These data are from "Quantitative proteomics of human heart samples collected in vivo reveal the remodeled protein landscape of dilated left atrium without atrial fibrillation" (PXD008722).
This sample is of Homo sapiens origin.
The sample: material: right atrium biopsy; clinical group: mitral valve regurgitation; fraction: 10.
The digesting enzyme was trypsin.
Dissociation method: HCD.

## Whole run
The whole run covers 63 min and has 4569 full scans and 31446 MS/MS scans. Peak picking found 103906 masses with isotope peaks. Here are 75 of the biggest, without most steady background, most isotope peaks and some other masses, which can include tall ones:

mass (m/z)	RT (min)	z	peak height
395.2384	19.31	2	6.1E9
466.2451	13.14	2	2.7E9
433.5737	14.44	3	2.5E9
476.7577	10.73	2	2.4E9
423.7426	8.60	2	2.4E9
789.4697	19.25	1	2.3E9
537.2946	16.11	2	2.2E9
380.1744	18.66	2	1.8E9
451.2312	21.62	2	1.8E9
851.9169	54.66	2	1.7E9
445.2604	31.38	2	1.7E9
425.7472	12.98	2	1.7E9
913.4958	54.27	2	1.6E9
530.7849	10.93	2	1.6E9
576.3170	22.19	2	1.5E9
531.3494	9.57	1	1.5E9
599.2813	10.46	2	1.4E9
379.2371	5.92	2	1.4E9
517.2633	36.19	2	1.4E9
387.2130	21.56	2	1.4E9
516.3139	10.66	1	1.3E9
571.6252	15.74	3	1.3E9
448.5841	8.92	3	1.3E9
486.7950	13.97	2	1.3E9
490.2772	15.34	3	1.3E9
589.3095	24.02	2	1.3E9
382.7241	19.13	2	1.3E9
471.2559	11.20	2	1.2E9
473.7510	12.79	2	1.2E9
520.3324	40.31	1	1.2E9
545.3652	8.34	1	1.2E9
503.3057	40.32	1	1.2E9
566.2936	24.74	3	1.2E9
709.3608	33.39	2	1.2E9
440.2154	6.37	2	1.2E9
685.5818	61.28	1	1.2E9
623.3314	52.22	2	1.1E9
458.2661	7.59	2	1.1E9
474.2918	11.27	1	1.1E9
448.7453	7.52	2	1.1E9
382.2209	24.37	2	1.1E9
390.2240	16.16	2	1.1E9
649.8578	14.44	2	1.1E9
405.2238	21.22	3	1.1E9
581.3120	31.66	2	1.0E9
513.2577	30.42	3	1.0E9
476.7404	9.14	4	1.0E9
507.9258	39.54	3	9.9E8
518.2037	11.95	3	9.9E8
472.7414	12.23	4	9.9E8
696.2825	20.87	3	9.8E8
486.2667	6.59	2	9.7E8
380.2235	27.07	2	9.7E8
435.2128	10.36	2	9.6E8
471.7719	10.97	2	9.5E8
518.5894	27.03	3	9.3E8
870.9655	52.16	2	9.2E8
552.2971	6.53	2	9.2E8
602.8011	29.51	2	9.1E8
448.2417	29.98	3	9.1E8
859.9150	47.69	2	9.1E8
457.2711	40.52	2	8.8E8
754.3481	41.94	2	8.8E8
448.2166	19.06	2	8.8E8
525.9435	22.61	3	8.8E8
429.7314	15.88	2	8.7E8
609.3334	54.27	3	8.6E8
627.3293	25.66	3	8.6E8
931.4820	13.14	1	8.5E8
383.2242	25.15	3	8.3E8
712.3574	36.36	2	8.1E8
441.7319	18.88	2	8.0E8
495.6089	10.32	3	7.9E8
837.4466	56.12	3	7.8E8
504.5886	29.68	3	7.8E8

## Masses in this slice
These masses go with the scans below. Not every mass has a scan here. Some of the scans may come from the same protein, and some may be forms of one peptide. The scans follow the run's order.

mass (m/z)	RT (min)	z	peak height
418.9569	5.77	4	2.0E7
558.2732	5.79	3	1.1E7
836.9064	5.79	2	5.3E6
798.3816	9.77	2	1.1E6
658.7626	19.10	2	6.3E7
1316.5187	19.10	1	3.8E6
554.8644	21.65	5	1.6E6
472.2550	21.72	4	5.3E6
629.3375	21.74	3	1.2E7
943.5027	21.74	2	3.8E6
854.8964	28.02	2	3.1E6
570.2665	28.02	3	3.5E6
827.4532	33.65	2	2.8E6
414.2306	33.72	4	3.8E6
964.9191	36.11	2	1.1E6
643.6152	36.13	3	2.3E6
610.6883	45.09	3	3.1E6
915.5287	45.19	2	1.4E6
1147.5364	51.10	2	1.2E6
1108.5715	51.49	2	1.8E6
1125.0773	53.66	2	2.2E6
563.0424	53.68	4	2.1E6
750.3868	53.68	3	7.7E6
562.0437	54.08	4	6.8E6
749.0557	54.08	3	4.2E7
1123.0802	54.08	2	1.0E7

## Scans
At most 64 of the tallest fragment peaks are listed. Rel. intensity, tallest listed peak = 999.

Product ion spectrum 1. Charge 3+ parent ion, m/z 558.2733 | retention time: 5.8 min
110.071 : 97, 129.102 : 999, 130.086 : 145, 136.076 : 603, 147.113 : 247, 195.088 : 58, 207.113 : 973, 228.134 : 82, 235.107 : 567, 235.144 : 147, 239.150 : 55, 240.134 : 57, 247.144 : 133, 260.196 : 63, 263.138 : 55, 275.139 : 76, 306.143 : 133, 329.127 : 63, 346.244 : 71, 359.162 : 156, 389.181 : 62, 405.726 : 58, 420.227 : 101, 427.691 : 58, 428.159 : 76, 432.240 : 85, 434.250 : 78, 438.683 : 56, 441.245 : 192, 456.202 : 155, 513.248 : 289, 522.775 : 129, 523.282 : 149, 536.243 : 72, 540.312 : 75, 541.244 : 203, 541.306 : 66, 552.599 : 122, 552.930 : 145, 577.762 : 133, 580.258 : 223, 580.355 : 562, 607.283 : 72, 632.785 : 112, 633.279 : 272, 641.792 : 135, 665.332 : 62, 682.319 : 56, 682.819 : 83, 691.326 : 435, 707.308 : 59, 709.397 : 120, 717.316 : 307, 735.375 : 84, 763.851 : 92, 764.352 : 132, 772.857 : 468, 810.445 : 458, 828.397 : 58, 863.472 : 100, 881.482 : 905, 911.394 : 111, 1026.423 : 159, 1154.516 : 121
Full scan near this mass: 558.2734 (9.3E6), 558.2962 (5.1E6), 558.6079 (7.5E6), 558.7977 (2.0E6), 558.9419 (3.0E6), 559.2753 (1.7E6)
Fragment ions:
147.113: y1 +K
260.196: y2 +L
420.227: y3 +C[Carbamidomethyl]
580.258: y4 +C[Carbamidomethyl]
717.316: y5 +H
359.162: y5^2
427.691: y6^2 +H
911.394: y7 +G
456.202: y7^2
1026.423: y8 +D
1154.516: y9 +K
577.762: y9^2
641.792: y10^2 +Q
691.326: y11^2 +V
772.857: y12^2 +Y
707.308: b11^2
763.851: b12^2 +L
129.102: y1-H2O
130.086: y1-NH3
632.785: y10-H2O^2
633.279: y10-NH3^2
682.319: y11-H2O^2
682.819: y11-NH3^2
275.139: b2-NH3
552.599: precursor-NH3^3
110.071: H immonium
136.076: Y immonium
552.930: precursor-NH3^3 isotope
764.352: b12^2 isotope
Proposed sequence: KYVQKDGHHC[Carbamidomethyl]C[Carbamidomethyl]LK - 99%

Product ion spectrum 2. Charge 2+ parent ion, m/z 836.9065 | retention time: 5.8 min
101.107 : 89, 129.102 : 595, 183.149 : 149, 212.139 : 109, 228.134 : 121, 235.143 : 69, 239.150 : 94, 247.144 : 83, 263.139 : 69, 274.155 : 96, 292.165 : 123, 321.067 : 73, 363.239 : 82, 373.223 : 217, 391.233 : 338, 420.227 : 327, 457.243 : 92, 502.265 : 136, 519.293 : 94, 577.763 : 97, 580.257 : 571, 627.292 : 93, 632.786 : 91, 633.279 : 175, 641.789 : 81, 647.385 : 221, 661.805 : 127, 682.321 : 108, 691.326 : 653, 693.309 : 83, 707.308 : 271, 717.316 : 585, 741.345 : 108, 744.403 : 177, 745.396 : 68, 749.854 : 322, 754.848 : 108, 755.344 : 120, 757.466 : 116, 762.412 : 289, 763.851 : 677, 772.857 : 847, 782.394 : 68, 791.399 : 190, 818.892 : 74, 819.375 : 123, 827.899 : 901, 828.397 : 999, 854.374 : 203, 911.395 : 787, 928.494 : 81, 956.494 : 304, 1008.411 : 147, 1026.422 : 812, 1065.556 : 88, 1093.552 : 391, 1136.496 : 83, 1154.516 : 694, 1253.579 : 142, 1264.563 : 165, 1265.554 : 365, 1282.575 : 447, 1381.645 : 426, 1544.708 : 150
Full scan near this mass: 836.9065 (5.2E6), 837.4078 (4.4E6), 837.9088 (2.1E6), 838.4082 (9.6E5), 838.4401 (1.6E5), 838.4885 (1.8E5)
The same neutral mass as scan 1, in a different charge state and at about the same time. Shared peaks include that scan's y5, y7, y8, y9, y9^2, y10^2, y11^2 and y12^2.
Fragment ions:
420.227: y3 +C[Carbamidomethyl]LK
580.257: y4 +C[Carbamidomethyl]
717.316: y5 +H
854.374: y6 +H
911.395: y7 +G
1026.422: y8 +D
1154.516: y9 +K
577.763: y9^2
1282.575: y10 +Q
641.789: y10^2
1381.645: y11 +V
691.326: y11^2
1544.708: y12 +Y
772.857: y12^2
292.165: b2 +KY
391.233: b3 +V
519.293: b4 +Q
647.385: b5 +K
762.412: b6 +D
956.494: b8 +GH
1093.552: b9 +H
1253.579: b10 +C[Carbamidomethyl]
627.292: b10^2
707.308: b11^2 +C[Carbamidomethyl]
763.851: b12^2 +L
129.102: y1-H2O
1008.411: y8-H2O
1264.563: y10-H2O
1265.554: y10-NH3
632.786: y10-H2O^2
633.279: y10-NH3^2
682.321: y11-H2O^2
274.155: b2-H2O
373.223: b3-H2O
502.265: b4-NH3
744.403: b6-H2O
754.848: b12-H2O^2
755.344: b12-NH3^2
101.107: a1
363.239: a3
928.494: a8
1065.556: a9
827.899: precursor-H2O^2
828.397: precursor-NH3^2
228.134: internal VQ
235.143: internal YV-CO
263.139: internal YV
321.067: internal C[Carbamidomethyl]C[Carbamidomethyl]
Proposed sequence: KYVQKDGHHC[Carbamidomethyl]C[Carbamidomethyl]LK - 99%

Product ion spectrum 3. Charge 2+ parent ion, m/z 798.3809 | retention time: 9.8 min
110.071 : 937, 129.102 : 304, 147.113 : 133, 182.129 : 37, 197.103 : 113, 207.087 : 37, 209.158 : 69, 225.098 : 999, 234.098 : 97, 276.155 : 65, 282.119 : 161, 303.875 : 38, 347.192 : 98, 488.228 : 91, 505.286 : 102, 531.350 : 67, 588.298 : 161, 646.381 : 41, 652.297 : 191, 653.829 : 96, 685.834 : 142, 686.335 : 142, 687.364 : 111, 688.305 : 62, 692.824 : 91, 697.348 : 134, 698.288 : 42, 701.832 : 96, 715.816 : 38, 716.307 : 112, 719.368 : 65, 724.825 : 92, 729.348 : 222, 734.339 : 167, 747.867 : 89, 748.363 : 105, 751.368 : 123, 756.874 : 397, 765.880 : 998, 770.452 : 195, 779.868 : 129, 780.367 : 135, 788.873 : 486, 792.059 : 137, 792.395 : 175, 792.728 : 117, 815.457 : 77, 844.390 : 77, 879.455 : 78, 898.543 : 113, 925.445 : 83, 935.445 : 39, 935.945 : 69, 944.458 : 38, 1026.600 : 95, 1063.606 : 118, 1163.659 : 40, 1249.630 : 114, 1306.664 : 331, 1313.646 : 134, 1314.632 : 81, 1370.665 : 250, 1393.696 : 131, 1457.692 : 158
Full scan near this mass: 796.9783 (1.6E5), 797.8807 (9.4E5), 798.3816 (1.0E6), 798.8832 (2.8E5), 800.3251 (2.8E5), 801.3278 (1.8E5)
Fragment ions:
147.113: y1 +K
276.155: y2 +E
347.192: y3 +A
652.297: y6 +GTM[Oxidation]
751.368: y7 +V
879.455: y8 +K
1313.646: y12
1370.665: y13 +G
685.834: y13^2
1457.692: y14 +S
729.348: y14^2
225.098: b2 +HS
282.119: b3 +G
716.307: b7
844.390: b8 +K
724.825: b14^2
129.102: y1-H2O
588.298: y6-CH4SO
687.364: y7-CH4SO
734.339: y7-NH3
815.457: y8-CH4SO
1306.664: y13-CH4SO
1393.696: y14-CH4SO
697.348: y14-CH4SO^2
207.087: b2-H2O
698.288: b7-H2O
925.445: b9-H2O
715.816: b14-H2O^2
197.103: a2
688.305: a7
765.880: precursor-CH4SO^2
788.873: precursor-H2O^2
110.071: H immonium
686.335: y13^2 isotope
Proposed sequence: HSGPSSYKVGTM[Oxidation]AEK isolated at M+1 - 99%

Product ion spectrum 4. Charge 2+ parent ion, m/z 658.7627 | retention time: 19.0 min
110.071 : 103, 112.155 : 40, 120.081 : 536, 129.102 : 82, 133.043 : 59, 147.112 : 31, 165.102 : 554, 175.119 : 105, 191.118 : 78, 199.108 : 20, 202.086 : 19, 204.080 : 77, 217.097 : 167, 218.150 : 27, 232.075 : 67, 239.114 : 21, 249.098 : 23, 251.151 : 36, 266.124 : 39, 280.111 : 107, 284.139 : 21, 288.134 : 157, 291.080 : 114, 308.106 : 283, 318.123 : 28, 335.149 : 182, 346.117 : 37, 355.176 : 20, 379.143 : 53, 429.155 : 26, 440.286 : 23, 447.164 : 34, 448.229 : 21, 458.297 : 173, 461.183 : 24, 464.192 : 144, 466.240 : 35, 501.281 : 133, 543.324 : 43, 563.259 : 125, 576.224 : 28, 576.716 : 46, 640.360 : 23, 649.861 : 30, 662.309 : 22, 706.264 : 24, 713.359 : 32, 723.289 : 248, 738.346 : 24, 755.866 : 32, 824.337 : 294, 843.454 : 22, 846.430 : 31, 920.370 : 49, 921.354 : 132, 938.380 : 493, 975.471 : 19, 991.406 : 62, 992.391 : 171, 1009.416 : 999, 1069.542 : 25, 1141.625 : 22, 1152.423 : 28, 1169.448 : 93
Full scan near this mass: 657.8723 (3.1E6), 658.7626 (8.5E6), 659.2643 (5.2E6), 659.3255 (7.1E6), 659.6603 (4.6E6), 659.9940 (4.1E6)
Fragment ions:
175.119: y1 +R
335.149: y2 +C[Carbamidomethyl]
464.192: y3 +E
563.259: y4 +V
723.289: y5 +C[Carbamidomethyl]
824.337: y6 +T
938.380: y7 +N
1009.416: y8 +A
1169.448: y9 +C[Carbamidomethyl]
308.106: b2 +FC[Carbamidomethyl]
379.143: b3 +A
318.123: y2-NH3
447.164: y3-NH3
706.264: y5-NH3
920.370: y7-H2O
921.354: y7-NH3
461.183: y7-NH3^2
991.406: y8-H2O
992.391: y8-NH3
1152.423: y9-NH3
576.716: y9-NH3^2
576.224: b5-H2O
280.111: a2
204.080: internal C[Carbamidomethyl]A-CO
232.075: internal C[Carbamidomethyl]A
346.117: internal C[Carbamidomethyl]AN
120.081: F immonium
133.043: C(cam) immonium
Proposed sequence: FC[Carbamidomethyl]ANTC[Carbamidomethyl]VEC[Carbamidomethyl]R - 99%

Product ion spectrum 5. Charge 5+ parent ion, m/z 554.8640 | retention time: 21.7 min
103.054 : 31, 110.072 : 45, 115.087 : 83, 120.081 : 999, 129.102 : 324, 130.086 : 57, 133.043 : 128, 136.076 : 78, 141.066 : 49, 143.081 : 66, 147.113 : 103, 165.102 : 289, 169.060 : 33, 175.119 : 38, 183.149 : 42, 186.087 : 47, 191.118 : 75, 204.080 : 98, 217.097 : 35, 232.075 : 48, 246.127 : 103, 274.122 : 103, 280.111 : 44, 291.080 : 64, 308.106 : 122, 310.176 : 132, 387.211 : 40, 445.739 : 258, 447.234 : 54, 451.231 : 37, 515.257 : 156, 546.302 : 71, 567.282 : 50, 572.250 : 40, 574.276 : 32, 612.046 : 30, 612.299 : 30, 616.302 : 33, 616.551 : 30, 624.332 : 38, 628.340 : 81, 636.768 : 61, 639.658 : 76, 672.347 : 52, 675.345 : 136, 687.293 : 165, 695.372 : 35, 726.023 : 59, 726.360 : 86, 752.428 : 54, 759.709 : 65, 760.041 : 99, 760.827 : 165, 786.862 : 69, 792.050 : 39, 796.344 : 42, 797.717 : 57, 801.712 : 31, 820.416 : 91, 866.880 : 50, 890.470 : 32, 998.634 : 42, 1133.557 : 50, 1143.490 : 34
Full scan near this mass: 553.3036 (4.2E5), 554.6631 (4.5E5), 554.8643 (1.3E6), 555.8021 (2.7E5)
Fragment ions:
147.113: y1 +K
310.176: y2 +Y
447.234: y3 +H
546.302: y4 +V
675.345: y5 +E
890.470: y7 +SK
445.739: y7^2
1133.557: y10 +GAD
567.282: y10^2
672.347: y12^2 +PI
639.658: y16^3
726.023: y18^3 +C[Carbamidomethyl]V
759.709: y19^3 +T
797.717: y20^3 +N
308.106: b2 +FC[Carbamidomethyl]
129.102: y1-H2O
130.086: y1-NH3
280.111: a2
186.087: internal AN
204.080: internal C[Carbamidomethyl]A-CO
232.075: internal C[Carbamidomethyl]A
574.276: internal EC[Carbamidomethyl]RK
110.072: H immonium
120.081: F immonium
133.043: C(cam) immonium
136.076: Y immonium
726.360: y18^3 isotope
760.041: y19^3 isotope
Proposed sequence: FC[Carbamidomethyl]ANTC[Carbamidomethyl]VEC[Carbamidomethyl]RKPIGADSKEVHYK isolated at M+1 - 95%

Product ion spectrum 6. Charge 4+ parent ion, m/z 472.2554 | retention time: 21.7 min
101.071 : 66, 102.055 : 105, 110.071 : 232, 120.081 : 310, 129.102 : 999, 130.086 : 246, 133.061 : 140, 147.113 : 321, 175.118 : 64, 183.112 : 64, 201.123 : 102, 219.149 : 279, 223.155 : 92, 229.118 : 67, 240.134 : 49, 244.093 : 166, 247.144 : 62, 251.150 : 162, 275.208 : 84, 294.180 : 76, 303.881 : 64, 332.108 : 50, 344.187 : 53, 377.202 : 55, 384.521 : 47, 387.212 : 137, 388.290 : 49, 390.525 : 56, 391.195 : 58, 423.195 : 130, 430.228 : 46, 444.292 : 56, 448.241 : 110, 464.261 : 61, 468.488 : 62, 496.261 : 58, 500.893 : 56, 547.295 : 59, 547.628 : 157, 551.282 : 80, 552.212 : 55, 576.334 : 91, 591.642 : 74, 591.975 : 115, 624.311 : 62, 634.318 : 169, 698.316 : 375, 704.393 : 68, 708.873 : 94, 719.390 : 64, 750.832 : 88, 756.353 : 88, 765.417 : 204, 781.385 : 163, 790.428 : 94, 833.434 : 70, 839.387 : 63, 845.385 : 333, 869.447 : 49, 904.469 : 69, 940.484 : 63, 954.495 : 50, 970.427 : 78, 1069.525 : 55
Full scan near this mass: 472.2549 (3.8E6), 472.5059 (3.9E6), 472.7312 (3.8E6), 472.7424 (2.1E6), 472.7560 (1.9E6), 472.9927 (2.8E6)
Fragment ions:
147.113: y1 +K
377.202: y3 +TE
448.241: y4 +A
576.334: y5 +K
704.393: y6 +Q
833.434: y7 +E
904.469: y8 +A
708.873: y12^2
765.417: y13^2 +L
591.642: y15^3 +DQ
229.118: b2 +ID
869.447: b7
129.102: y1-H2O
130.086: y1-NH3
430.228: y4-H2O
344.187: y6-NH3^2
201.123: a2
101.071: Q immonium
102.055: E immonium
591.975: y15^3 isotope
Proposed sequence: IDQLNRELAEQKATEK - 99%

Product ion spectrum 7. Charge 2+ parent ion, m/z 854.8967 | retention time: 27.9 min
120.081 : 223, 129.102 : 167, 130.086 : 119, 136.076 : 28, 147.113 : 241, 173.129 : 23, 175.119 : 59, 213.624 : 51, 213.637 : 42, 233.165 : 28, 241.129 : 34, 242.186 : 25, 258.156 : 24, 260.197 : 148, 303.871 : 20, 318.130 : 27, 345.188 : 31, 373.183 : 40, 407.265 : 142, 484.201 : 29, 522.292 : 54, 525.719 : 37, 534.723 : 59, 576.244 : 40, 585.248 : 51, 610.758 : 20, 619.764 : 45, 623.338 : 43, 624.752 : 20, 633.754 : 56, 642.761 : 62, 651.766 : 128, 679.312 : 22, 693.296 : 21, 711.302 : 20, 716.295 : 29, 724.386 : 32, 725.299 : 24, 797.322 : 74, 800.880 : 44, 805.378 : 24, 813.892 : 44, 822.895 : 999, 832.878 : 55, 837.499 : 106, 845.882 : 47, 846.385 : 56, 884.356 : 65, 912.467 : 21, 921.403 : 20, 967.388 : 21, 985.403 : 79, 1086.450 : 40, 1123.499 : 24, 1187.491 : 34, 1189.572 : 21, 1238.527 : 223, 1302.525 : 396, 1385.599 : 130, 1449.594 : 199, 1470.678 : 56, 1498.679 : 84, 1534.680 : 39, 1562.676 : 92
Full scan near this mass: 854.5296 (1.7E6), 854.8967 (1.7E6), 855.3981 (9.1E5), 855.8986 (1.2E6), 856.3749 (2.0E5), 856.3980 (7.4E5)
Fragment ions:
147.113: y1 +K
260.197: y2 +I
407.265: y3 +F
522.292: y4 +D
623.338: y5 +T
724.386: y6 +T
912.467: y8 +ST
1189.572: y11 +GGY
258.156: b2 +TR
373.183: b3 +D
797.322: b7
884.356: b8 +S
985.403: b9 +T
1086.450: b10 +T
1187.491: b11 +T
1302.525: b12 +D
651.766: b12^2
1449.594: b13 +F
725.299: b13^2
1562.676: b14 +I
129.102: y1-H2O
130.086: y1-NH3
242.186: y2-H2O
241.129: b2-NH3
921.403: b9-CH4SO
967.388: b9-H2O
484.201: b9-H2O^2
534.723: b10-H2O^2
1123.499: b11-CH4SO
585.248: b11-H2O^2
1238.527: b12-CH4SO
642.761: b12-H2O^2
1385.599: b13-CH4SO
716.295: b13-H2O^2
1498.679: b14-CH4SO
345.188: a3
1534.680: a14
822.895: precursor-CH4SO^2
845.882: precursor-H2O^2
846.385: precursor-NH3^2
318.130: internal TTD
120.081: F immonium
136.076: Y immonium
Proposed sequence: TRDM[Oxidation]GGYSTTTDFIK - 99%

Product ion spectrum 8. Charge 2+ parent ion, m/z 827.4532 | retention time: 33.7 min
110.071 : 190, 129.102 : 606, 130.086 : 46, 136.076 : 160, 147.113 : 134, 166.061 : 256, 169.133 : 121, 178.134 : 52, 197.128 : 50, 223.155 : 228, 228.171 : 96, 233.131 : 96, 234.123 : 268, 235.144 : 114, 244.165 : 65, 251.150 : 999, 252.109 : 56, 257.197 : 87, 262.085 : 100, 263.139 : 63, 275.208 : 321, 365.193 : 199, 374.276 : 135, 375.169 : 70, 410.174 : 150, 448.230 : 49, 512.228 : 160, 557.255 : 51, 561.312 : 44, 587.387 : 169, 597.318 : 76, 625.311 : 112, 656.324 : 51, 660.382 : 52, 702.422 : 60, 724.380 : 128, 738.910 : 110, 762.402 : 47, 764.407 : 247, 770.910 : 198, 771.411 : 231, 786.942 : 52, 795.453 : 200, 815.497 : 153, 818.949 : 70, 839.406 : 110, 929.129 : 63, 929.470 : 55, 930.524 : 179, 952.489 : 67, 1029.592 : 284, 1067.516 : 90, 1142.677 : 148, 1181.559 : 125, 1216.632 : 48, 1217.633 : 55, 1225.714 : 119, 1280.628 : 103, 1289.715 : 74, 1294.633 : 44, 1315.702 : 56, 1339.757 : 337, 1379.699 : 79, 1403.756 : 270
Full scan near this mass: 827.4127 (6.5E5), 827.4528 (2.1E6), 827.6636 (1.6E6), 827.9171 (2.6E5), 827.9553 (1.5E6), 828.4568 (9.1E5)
Fragment ions:
147.113: y1 +K
275.208: y2 +K
374.276: y3 +V
587.387: y5 +NV
815.497: y7 +LD
930.524: y8 +D
1029.592: y9 +V
1142.677: y10 +I
1289.715: y11 +M[Oxidation]
1403.756: y12 +N
770.910: y13^2 +H
251.150: b2 +LH
365.193: b3 +N
512.228: b4 +M[Oxidation]
625.311: b5 +I
724.380: b6 +V
839.406: b7 +D
952.489: b8 +L
1067.516: b9 +D
1181.559: b10 +N
1280.628: b11 +V
1379.699: b12 +V
129.102: y1-H2O
130.086: y1-NH3
257.197: y2-H2O
1225.714: y11-CH4SO
1339.757: y12-CH4SO
738.910: y13-CH4SO^2
762.402: y13-NH3^2
448.230: b4-CH4SO
561.312: b5-CH4SO
660.382: b6-CH4SO
1216.632: b11-CH4SO
1315.702: b12-CH4SO
223.155: a2
597.318: a5
795.453: precursor-CH4SO^2
228.171: internal VK
252.109: internal HN
262.085: internal NM[Oxidation]
375.169: internal NM[Oxidation]I
110.071: H immonium
771.411: y13^2 isotope
1217.633: b11-CH4SO isotope
Proposed sequence: LHNM[Oxidation]IVDLDNVVKK - 99%

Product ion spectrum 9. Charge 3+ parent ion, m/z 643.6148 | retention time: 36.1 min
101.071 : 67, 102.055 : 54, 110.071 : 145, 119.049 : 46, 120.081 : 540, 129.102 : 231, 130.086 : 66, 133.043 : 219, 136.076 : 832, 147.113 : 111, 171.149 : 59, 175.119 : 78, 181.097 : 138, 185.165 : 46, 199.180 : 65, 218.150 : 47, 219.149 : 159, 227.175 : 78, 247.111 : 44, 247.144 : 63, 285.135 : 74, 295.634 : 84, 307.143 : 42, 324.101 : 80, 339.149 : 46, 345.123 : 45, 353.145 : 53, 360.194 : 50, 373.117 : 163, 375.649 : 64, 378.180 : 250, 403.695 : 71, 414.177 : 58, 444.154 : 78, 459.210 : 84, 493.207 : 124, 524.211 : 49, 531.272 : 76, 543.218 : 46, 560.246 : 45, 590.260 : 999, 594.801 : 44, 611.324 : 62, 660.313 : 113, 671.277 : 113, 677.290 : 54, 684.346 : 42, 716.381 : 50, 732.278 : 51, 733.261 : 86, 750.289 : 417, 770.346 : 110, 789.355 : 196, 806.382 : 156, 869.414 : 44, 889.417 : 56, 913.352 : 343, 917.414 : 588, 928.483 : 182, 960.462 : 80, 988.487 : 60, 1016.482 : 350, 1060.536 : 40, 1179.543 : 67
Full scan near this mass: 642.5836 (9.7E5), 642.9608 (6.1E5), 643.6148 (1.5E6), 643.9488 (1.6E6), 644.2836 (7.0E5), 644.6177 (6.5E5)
Fragment ions:
147.113: y1 +K
218.150: y2 +A
378.180: y3 +C[Carbamidomethyl]
493.207: y4 +D
590.260: y5 +P
295.634: y5^2
750.289: y6 +C[Carbamidomethyl]
375.649: y6^2
913.352: y7 +Y
247.144: b2 +FV
531.272: b4 +FH
660.313: b5 +Q[Deamidated]
789.355: b6 +E
917.414: b7 +Q
459.210: b7^2
1016.482: b8 +V
1179.543: b9 +Y
129.102: y1-H2O
130.086: y1-NH3
732.278: y6-H2O
733.261: y6-NH3
219.149: a2
889.417: a7
988.487: a8
285.135: internal FH
324.101: internal YC[Carbamidomethyl]
373.117: internal C[Carbamidomethyl]PD
414.177: internal FHQ[Deamidated]
444.154: internal PDC[Carbamidomethyl]A
524.211: internal HQ[Deamidated]EQ
543.218: internal FHQ[Deamidated]E
101.071: Q immonium
102.055: E immonium
110.071: H immonium
120.081: F immonium
133.043: C(cam) immonium
136.076: Y immonium
Proposed sequence: FVFHQ[Deamidated]EQVYC[Carbamidomethyl]PDC[Carbamidomethyl]AK - 98%

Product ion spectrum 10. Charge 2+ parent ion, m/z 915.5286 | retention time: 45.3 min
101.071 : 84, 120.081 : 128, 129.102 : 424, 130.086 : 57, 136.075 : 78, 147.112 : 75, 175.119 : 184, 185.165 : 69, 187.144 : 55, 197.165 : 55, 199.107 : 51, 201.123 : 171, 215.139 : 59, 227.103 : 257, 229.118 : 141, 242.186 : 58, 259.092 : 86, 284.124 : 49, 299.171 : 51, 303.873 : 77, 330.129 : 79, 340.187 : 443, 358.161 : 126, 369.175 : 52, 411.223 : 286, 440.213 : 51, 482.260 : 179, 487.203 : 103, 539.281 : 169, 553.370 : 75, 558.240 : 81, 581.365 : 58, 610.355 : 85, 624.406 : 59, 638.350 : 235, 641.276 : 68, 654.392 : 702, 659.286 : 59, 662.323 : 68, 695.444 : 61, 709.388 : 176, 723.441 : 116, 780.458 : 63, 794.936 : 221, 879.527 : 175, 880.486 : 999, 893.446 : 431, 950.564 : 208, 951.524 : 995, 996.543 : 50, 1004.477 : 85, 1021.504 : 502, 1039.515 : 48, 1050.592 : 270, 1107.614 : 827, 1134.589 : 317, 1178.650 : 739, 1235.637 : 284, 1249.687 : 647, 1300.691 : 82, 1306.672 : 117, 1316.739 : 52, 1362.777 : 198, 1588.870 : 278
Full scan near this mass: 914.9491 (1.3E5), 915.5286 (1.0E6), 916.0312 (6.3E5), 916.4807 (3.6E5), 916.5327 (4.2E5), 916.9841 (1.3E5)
Fragment ions:
175.119: y1 +R
654.392: y6
880.486: y8 +PE
951.524: y9 +A
1050.592: y10 +V
1107.614: y11 +G
1178.650: y12 +A
1249.687: y13 +A
1362.777: y14 +L
1588.870: y16 +PE
794.936: y16^2
242.186: b2 +KL
581.365: b5 +PEL
723.441: b7 +AA
780.458: b8 +G
879.527: b9 +V
950.564: b10 +A
553.370: a5
695.444: a7
199.107: internal PE-CO
227.103: internal PE
299.171: internal AAGV
340.187: internal LPE
411.223: internal PELA
482.260: internal PELAA
539.281: internal PELAAG
Proposed sequence: KLPELAAGVAPEPPLATR - 99%

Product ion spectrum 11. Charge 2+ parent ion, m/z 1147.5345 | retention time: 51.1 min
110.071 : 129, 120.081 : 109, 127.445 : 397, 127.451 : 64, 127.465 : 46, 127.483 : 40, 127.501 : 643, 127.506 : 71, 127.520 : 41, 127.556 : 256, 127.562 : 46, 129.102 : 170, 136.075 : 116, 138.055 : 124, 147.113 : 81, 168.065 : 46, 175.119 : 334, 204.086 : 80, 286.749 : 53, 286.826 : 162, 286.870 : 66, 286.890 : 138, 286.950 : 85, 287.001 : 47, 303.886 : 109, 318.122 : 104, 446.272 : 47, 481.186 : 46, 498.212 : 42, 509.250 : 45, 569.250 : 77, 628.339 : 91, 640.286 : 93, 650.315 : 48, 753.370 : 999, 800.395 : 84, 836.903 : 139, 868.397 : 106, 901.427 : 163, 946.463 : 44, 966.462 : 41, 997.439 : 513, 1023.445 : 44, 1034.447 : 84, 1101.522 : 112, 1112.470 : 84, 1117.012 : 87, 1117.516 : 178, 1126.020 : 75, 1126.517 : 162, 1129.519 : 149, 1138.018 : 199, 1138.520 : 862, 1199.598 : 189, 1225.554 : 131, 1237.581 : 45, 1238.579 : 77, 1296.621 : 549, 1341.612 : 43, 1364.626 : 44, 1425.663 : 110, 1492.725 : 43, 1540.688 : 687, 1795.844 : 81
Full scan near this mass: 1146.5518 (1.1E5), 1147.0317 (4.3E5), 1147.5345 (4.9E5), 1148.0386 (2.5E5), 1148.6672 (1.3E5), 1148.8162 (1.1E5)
Fragment ions:
175.119: y1 +R
498.212: y3 +YC[Carbamidomethyl]
569.250: y4 +A
640.286: y5 +A
753.370: y6 +L
868.397: y7 +D
997.439: y8 +E
1112.470: y9 +D
1225.554: y10 +L
836.903: y13^2 +YKR
901.427: y14^2 +E
1296.621: b11
1425.663: b12 +E
1540.688: b13 +D
1795.844: b16 +LAA
318.122: y2-NH3
481.186: y3-NH3
1364.626: y11-NH3
1492.725: y12-NH3
1138.018: precursor-H2O^2
1138.520: precursor-NH3^2
120.081: F immonium
136.075: Y immonium
Proposed sequence: GAFSEEYKRLDEDLAAYC[Carbamidomethyl]R isolated at M+1 - 99%

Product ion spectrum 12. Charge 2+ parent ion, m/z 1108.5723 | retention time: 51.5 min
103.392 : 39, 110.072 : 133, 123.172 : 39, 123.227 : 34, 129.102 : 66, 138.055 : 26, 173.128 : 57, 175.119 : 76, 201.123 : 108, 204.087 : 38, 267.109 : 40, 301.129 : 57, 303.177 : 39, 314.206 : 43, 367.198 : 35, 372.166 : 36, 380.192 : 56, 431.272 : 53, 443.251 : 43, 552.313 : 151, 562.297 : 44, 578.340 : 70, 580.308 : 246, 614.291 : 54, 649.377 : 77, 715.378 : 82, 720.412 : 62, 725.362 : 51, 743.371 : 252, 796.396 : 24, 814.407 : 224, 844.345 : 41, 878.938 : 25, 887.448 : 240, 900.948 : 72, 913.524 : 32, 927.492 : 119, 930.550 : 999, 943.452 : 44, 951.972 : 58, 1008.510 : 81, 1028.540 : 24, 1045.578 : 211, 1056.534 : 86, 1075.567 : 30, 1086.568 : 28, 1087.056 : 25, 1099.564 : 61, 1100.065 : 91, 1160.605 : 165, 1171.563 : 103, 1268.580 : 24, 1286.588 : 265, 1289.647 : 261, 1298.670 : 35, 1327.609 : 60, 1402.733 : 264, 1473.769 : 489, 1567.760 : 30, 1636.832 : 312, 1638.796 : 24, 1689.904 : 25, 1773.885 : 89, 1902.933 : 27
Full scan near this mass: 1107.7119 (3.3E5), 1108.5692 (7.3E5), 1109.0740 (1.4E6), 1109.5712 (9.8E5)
Fragment ions:
175.119: y1 +R
303.177: y2 +Q
431.272: y3 +K
578.340: y4 +F
649.377: y5 +A
720.412: y6 +A
930.550: y8 +PL
1045.578: y9 +D
1160.605: y10 +D
1289.647: y11 +E
1402.733: y12 +L
1473.769: y13 +A
1636.832: y14 +Y
1773.885: y15 +H
887.448: y15^2
1902.933: y16 +E
951.972: y16^2
1008.510: y17^2 +L
201.123: b2 +TV
314.206: b3 +L
443.251: b4 +E
580.308: b5 +H
743.371: b6 +Y
814.407: b7 +A
927.492: b8 +L
1056.534: b9 +E
1171.563: b10 +D
1286.588: b11 +D
1567.760: b14 +PLA
1638.796: b15 +A
913.524: y8-NH3
878.938: y15-NH3^2
943.452: y16-NH3^2
562.297: b5-H2O
725.362: b6-H2O
796.396: b7-H2O
1268.580: b11-H2O
173.128: a2
552.313: a5
715.378: a6
1028.540: a9
1099.564: precursor-H2O^2
1100.065: precursor-NH3^2
267.109: internal EH
301.129: internal HY
372.166: internal HYA
380.192: internal LEH
110.072: H immonium
Proposed sequence: TVLEHYALEDDPLAAFKQR - 99%

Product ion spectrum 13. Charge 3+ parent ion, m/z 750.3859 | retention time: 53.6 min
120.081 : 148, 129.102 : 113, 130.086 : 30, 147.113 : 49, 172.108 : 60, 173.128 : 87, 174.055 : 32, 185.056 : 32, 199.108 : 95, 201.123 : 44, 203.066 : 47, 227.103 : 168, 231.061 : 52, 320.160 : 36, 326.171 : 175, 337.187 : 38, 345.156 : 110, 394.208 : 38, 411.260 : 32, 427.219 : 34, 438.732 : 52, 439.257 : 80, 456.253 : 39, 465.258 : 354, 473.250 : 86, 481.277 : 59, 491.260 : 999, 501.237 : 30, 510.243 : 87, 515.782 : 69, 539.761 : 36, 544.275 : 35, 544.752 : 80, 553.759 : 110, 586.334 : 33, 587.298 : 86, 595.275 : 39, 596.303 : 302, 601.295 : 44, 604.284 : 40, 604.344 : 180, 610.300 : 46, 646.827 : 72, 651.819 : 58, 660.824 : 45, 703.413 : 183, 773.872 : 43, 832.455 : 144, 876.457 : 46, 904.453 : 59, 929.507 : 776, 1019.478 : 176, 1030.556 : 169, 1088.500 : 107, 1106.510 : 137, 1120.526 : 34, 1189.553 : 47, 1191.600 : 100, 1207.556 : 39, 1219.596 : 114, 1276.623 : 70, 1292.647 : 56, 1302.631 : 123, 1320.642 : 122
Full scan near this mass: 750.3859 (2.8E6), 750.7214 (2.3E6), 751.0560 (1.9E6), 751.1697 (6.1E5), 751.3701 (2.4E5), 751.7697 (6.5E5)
Fragment ions:
147.113: y1 +K
337.187: y2 +W[Trp->Kynurenin]
394.208: y3 +G
491.260: y4 +P
604.344: y5 +L
703.413: y6 +V
832.455: y7 +E
929.507: y8 +P
465.258: y8^2
1030.556: y9 +T
515.782: y9^2
231.061: b2 +DD
904.453: b7
1019.478: b8 +D
510.243: b8^2
1106.510: b9 +S
553.759: b9^2
1219.596: b10 +I
610.300: b10^2
1320.642: b11 +T
660.824: b11^2
773.872: b13^2 +PE
129.102: y1-H2O
130.086: y1-NH3
320.160: y2-NH3
473.250: y4-H2O
456.253: y8-H2O^2
501.237: b8-H2O^2
1088.500: b9-H2O
544.752: b9-H2O^2
601.295: b10-H2O^2
1302.631: b11-H2O
651.819: b11-H2O^2
203.066: a2
876.457: a7
1191.600: a10
1292.647: a11
173.128: internal SI-CO
199.108: internal TP
201.123: internal SI
227.103: internal PE
326.171: internal PEV
345.156: internal PGW[Trp->Kynurenin]
427.219: internal TPEV
439.257: internal PEVL
120.081: F immonium
Proposed sequence: DDFKRELDSITPEVLPGW[Trp->Kynurenin]K - 90%

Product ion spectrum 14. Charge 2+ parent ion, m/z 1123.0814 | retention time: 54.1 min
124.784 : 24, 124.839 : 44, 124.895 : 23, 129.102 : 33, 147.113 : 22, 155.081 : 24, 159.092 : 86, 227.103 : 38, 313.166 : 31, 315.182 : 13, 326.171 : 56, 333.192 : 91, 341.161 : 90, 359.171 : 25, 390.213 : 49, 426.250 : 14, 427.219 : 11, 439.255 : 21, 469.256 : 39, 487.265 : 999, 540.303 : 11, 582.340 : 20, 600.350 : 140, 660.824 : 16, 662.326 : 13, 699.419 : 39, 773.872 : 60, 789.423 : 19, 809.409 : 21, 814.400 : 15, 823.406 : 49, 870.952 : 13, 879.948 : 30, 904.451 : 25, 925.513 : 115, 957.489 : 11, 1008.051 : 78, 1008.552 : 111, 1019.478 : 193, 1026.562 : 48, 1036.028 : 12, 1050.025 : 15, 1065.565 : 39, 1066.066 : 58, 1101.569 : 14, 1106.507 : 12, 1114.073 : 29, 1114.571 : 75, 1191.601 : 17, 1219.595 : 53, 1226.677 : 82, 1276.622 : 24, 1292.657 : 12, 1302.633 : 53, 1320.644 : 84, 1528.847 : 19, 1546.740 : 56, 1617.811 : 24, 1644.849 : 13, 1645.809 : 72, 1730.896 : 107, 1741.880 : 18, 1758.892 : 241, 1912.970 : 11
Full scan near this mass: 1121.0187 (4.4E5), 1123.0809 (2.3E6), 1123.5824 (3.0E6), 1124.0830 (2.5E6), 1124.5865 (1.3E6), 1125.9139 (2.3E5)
Against scan 13, this peptide measures about 3.99 Da lighter. The peaks in common include scan 13's b7, b8, b9, b10, b11, b11^2, b13^2 and y1. Shifted by that mass: that scan's y2 to 333.192, y3 to 390.213, y4 to 487.265, y5 to 600.350, y6 to 699.419.
Fragment ions:
147.113: y1 +K
333.192: y2 +W
390.213: y3 +G
487.265: y4 +P
600.350: y5 +L
699.419: y6 +V
925.513: y8 +PE
1026.562: y9 +T
1226.677: y11 +SI
1008.051: y17^2
1065.565: y18^2 +D
662.326: b5
904.451: b7 +EL
1019.478: b8 +D
1106.507: b9 +S
1219.595: b10 +I
1320.644: b11 +T
660.824: b11^2
1546.740: b13 +PE
773.872: b13^2
1645.809: b14 +V
823.406: b14^2
1758.892: b15 +L
879.948: b15^2
1912.970: b17 +PG
1050.025: b18^2 +W
129.102: y1-H2O
315.182: y2-H2O
469.256: y4-H2O
1008.552: y9-H2O
1302.633: b11-H2O
814.400: b14-H2O^2
1191.601: a10
1617.811: a14
1730.896: a15
1114.073: precursor-H2O^2
1114.571: precursor-NH3^2
155.081: internal PG
227.103: internal PE
326.171: internal PEV
341.161: internal PGW
427.219: internal TPEV
439.255: internal PEVL
159.092: W immonium
1066.066: y18^2 isotope
Proposed sequence: DDFKRELDSITPEVLPGWK - 99%

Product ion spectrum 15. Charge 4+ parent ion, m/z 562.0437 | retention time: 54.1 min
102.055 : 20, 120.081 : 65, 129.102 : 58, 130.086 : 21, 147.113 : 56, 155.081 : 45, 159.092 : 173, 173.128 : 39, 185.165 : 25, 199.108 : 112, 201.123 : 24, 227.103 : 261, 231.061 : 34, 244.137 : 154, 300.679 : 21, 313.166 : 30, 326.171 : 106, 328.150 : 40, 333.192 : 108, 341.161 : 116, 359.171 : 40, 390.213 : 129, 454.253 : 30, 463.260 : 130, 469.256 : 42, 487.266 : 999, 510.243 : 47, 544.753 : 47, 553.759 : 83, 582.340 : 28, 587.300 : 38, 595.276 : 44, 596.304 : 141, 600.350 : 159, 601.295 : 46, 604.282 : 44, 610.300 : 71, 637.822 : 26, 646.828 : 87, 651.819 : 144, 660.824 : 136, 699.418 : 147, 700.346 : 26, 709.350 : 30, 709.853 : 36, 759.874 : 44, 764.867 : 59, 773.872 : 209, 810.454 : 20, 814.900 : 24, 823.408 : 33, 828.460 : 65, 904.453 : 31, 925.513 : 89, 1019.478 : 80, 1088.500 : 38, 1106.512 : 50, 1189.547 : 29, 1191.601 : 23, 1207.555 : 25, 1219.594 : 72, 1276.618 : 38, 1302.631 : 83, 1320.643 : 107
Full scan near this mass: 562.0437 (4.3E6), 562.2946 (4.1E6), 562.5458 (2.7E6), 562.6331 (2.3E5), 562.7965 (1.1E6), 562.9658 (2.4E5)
The same neutral mass as scan 14, in a different charge state and at about the same time. Shared peaks include that scan's b14^2, y1, y2, y3, y4, y5, y6 and y8.
Fragment ions:
147.113: y1 +K
333.192: y2 +W
390.213: y3 +G
487.266: y4 +P
244.137: y4^2
600.350: y5 +L
300.679: y5^2
699.418: y6 +V
828.460: y7 +E
925.513: y8 +P
463.260: y8^2
231.061: b2 +DD
904.453: b7
1019.478: b8 +D
510.243: b8^2
1106.512: b9 +S
553.759: b9^2
1219.594: b10 +I
610.300: b10^2
1320.643: b11 +T
660.824: b11^2
709.350: b12^2 +P
773.872: b13^2 +E
823.408: b14^2 +V
700.346: b18^3
129.102: y1-H2O
130.086: y1-NH3
469.256: y4-H2O
810.454: y7-H2O
454.253: y8-H2O^2
1088.500: b9-H2O
544.753: b9-H2O^2
601.295: b10-H2O^2
1302.631: b11-H2O
651.819: b11-H2O^2
764.867: b13-H2O^2
814.900: b14-NH3^2
1191.601: a10
155.081: internal PG
173.128: internal SI-CO
199.108: internal TP
201.123: internal SI
227.103: internal PE
326.171: internal PEV
328.150: internal TPE
341.161: internal PGW
102.055: E immonium
120.081: F immonium
159.092: W immonium
709.853: b12^2 isotope
Proposed sequence: DDFKRELDSITPEVLPGWK - 99%

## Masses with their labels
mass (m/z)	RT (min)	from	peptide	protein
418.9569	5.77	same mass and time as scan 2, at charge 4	KYVQKDGHHC[Carbamidomethyl]C[Carbamidomethyl]LK	FHL1 (or a close relative)
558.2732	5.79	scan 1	KYVQKDGHHC[Carbamidomethyl]C[Carbamidomethyl]LK	FHL1 (or a close relative)
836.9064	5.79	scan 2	KYVQKDGHHC[Carbamidomethyl]C[Carbamidomethyl]LK	FHL1 (or a close relative)
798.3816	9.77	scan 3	HSGPSSYKVGTM[Oxidation]AEK isolated at M+1	FHL1
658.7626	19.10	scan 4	FC[Carbamidomethyl]ANTC[Carbamidomethyl]VEC[Carbamidomethyl]R	FHL1 (or a close relative)
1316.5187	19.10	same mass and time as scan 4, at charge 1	FC[Carbamidomethyl]ANTC[Carbamidomethyl]VEC[Carbamidomethyl]R	FHL1 (or a close relative)
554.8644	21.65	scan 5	FC[Carbamidomethyl]ANTC[Carbamidomethyl]VEC[Carbamidomethyl]RKPIGADSKEVHYK isolated at M+1	FHL1 (or a close relative)
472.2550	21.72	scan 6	IDQLNRELAEQKATEK	IMMT
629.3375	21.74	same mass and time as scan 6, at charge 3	IDQLNRELAEQKATEK	IMMT
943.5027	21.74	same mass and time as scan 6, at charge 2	IDQLNRELAEQKATEK	IMMT
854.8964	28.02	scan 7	TRDM[Oxidation]GGYSTTTDFIK	IDH3B
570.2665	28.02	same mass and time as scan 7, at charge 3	TRDM[Oxidation]GGYSTTTDFIK	IDH3B
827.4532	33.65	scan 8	LHNM[Oxidation]IVDLDNVVKK	IMMT
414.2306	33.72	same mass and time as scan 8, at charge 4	LHNM[Oxidation]IVDLDNVVKK	IMMT
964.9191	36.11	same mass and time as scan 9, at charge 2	FVFHQ[Deamidated]EQVYC[Carbamidomethyl]PDC[Carbamidomethyl]AK	FHL1 (or a close relative)
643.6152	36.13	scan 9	FVFHQ[Deamidated]EQVYC[Carbamidomethyl]PDC[Carbamidomethyl]AK	FHL1 (or a close relative)
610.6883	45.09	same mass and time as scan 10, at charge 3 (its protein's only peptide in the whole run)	KLPELAAGVAPEPPLATR	RASIP1 (rests on one peptide)
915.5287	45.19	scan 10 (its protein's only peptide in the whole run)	KLPELAAGVAPEPPLATR	RASIP1 (rests on one peptide)
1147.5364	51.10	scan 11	GAFSEEYKRLDEDLAAYC[Carbamidomethyl]R isolated at M+1	CNP
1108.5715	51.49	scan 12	TVLEHYALEDDPLAAFKQR	TIMM50
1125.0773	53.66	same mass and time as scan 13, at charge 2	DDFKRELDSITPEVLPGW[Trp->Kynurenin]K	IMMT
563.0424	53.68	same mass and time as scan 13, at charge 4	DDFKRELDSITPEVLPGW[Trp->Kynurenin]K	IMMT
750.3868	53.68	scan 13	DDFKRELDSITPEVLPGW[Trp->Kynurenin]K	IMMT
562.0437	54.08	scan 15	DDFKRELDSITPEVLPGWK	IMMT
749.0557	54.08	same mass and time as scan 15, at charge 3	DDFKRELDSITPEVLPGWK	IMMT
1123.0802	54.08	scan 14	DDFKRELDSITPEVLPGWK	IMMT

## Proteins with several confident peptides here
- Scans 1, 2, 3, 4, 5 and 9: 5 peptides of Isoform 5 of Four and a half LIM domains protein 1 (FHL1, Q13642-5). These scans cover residues 6-20, 34-46, 51-73 and 280-294 of its 296 residues. 4 of the peptides could also come from a close relative.
- Scans 6, 8, 13, 14 and 15: 3 peptides of MICOS complex subunit MIC60 (IMMT, Q16891). These scans cover residues 331-344, 367-385 and 412-427 of its 758 residues.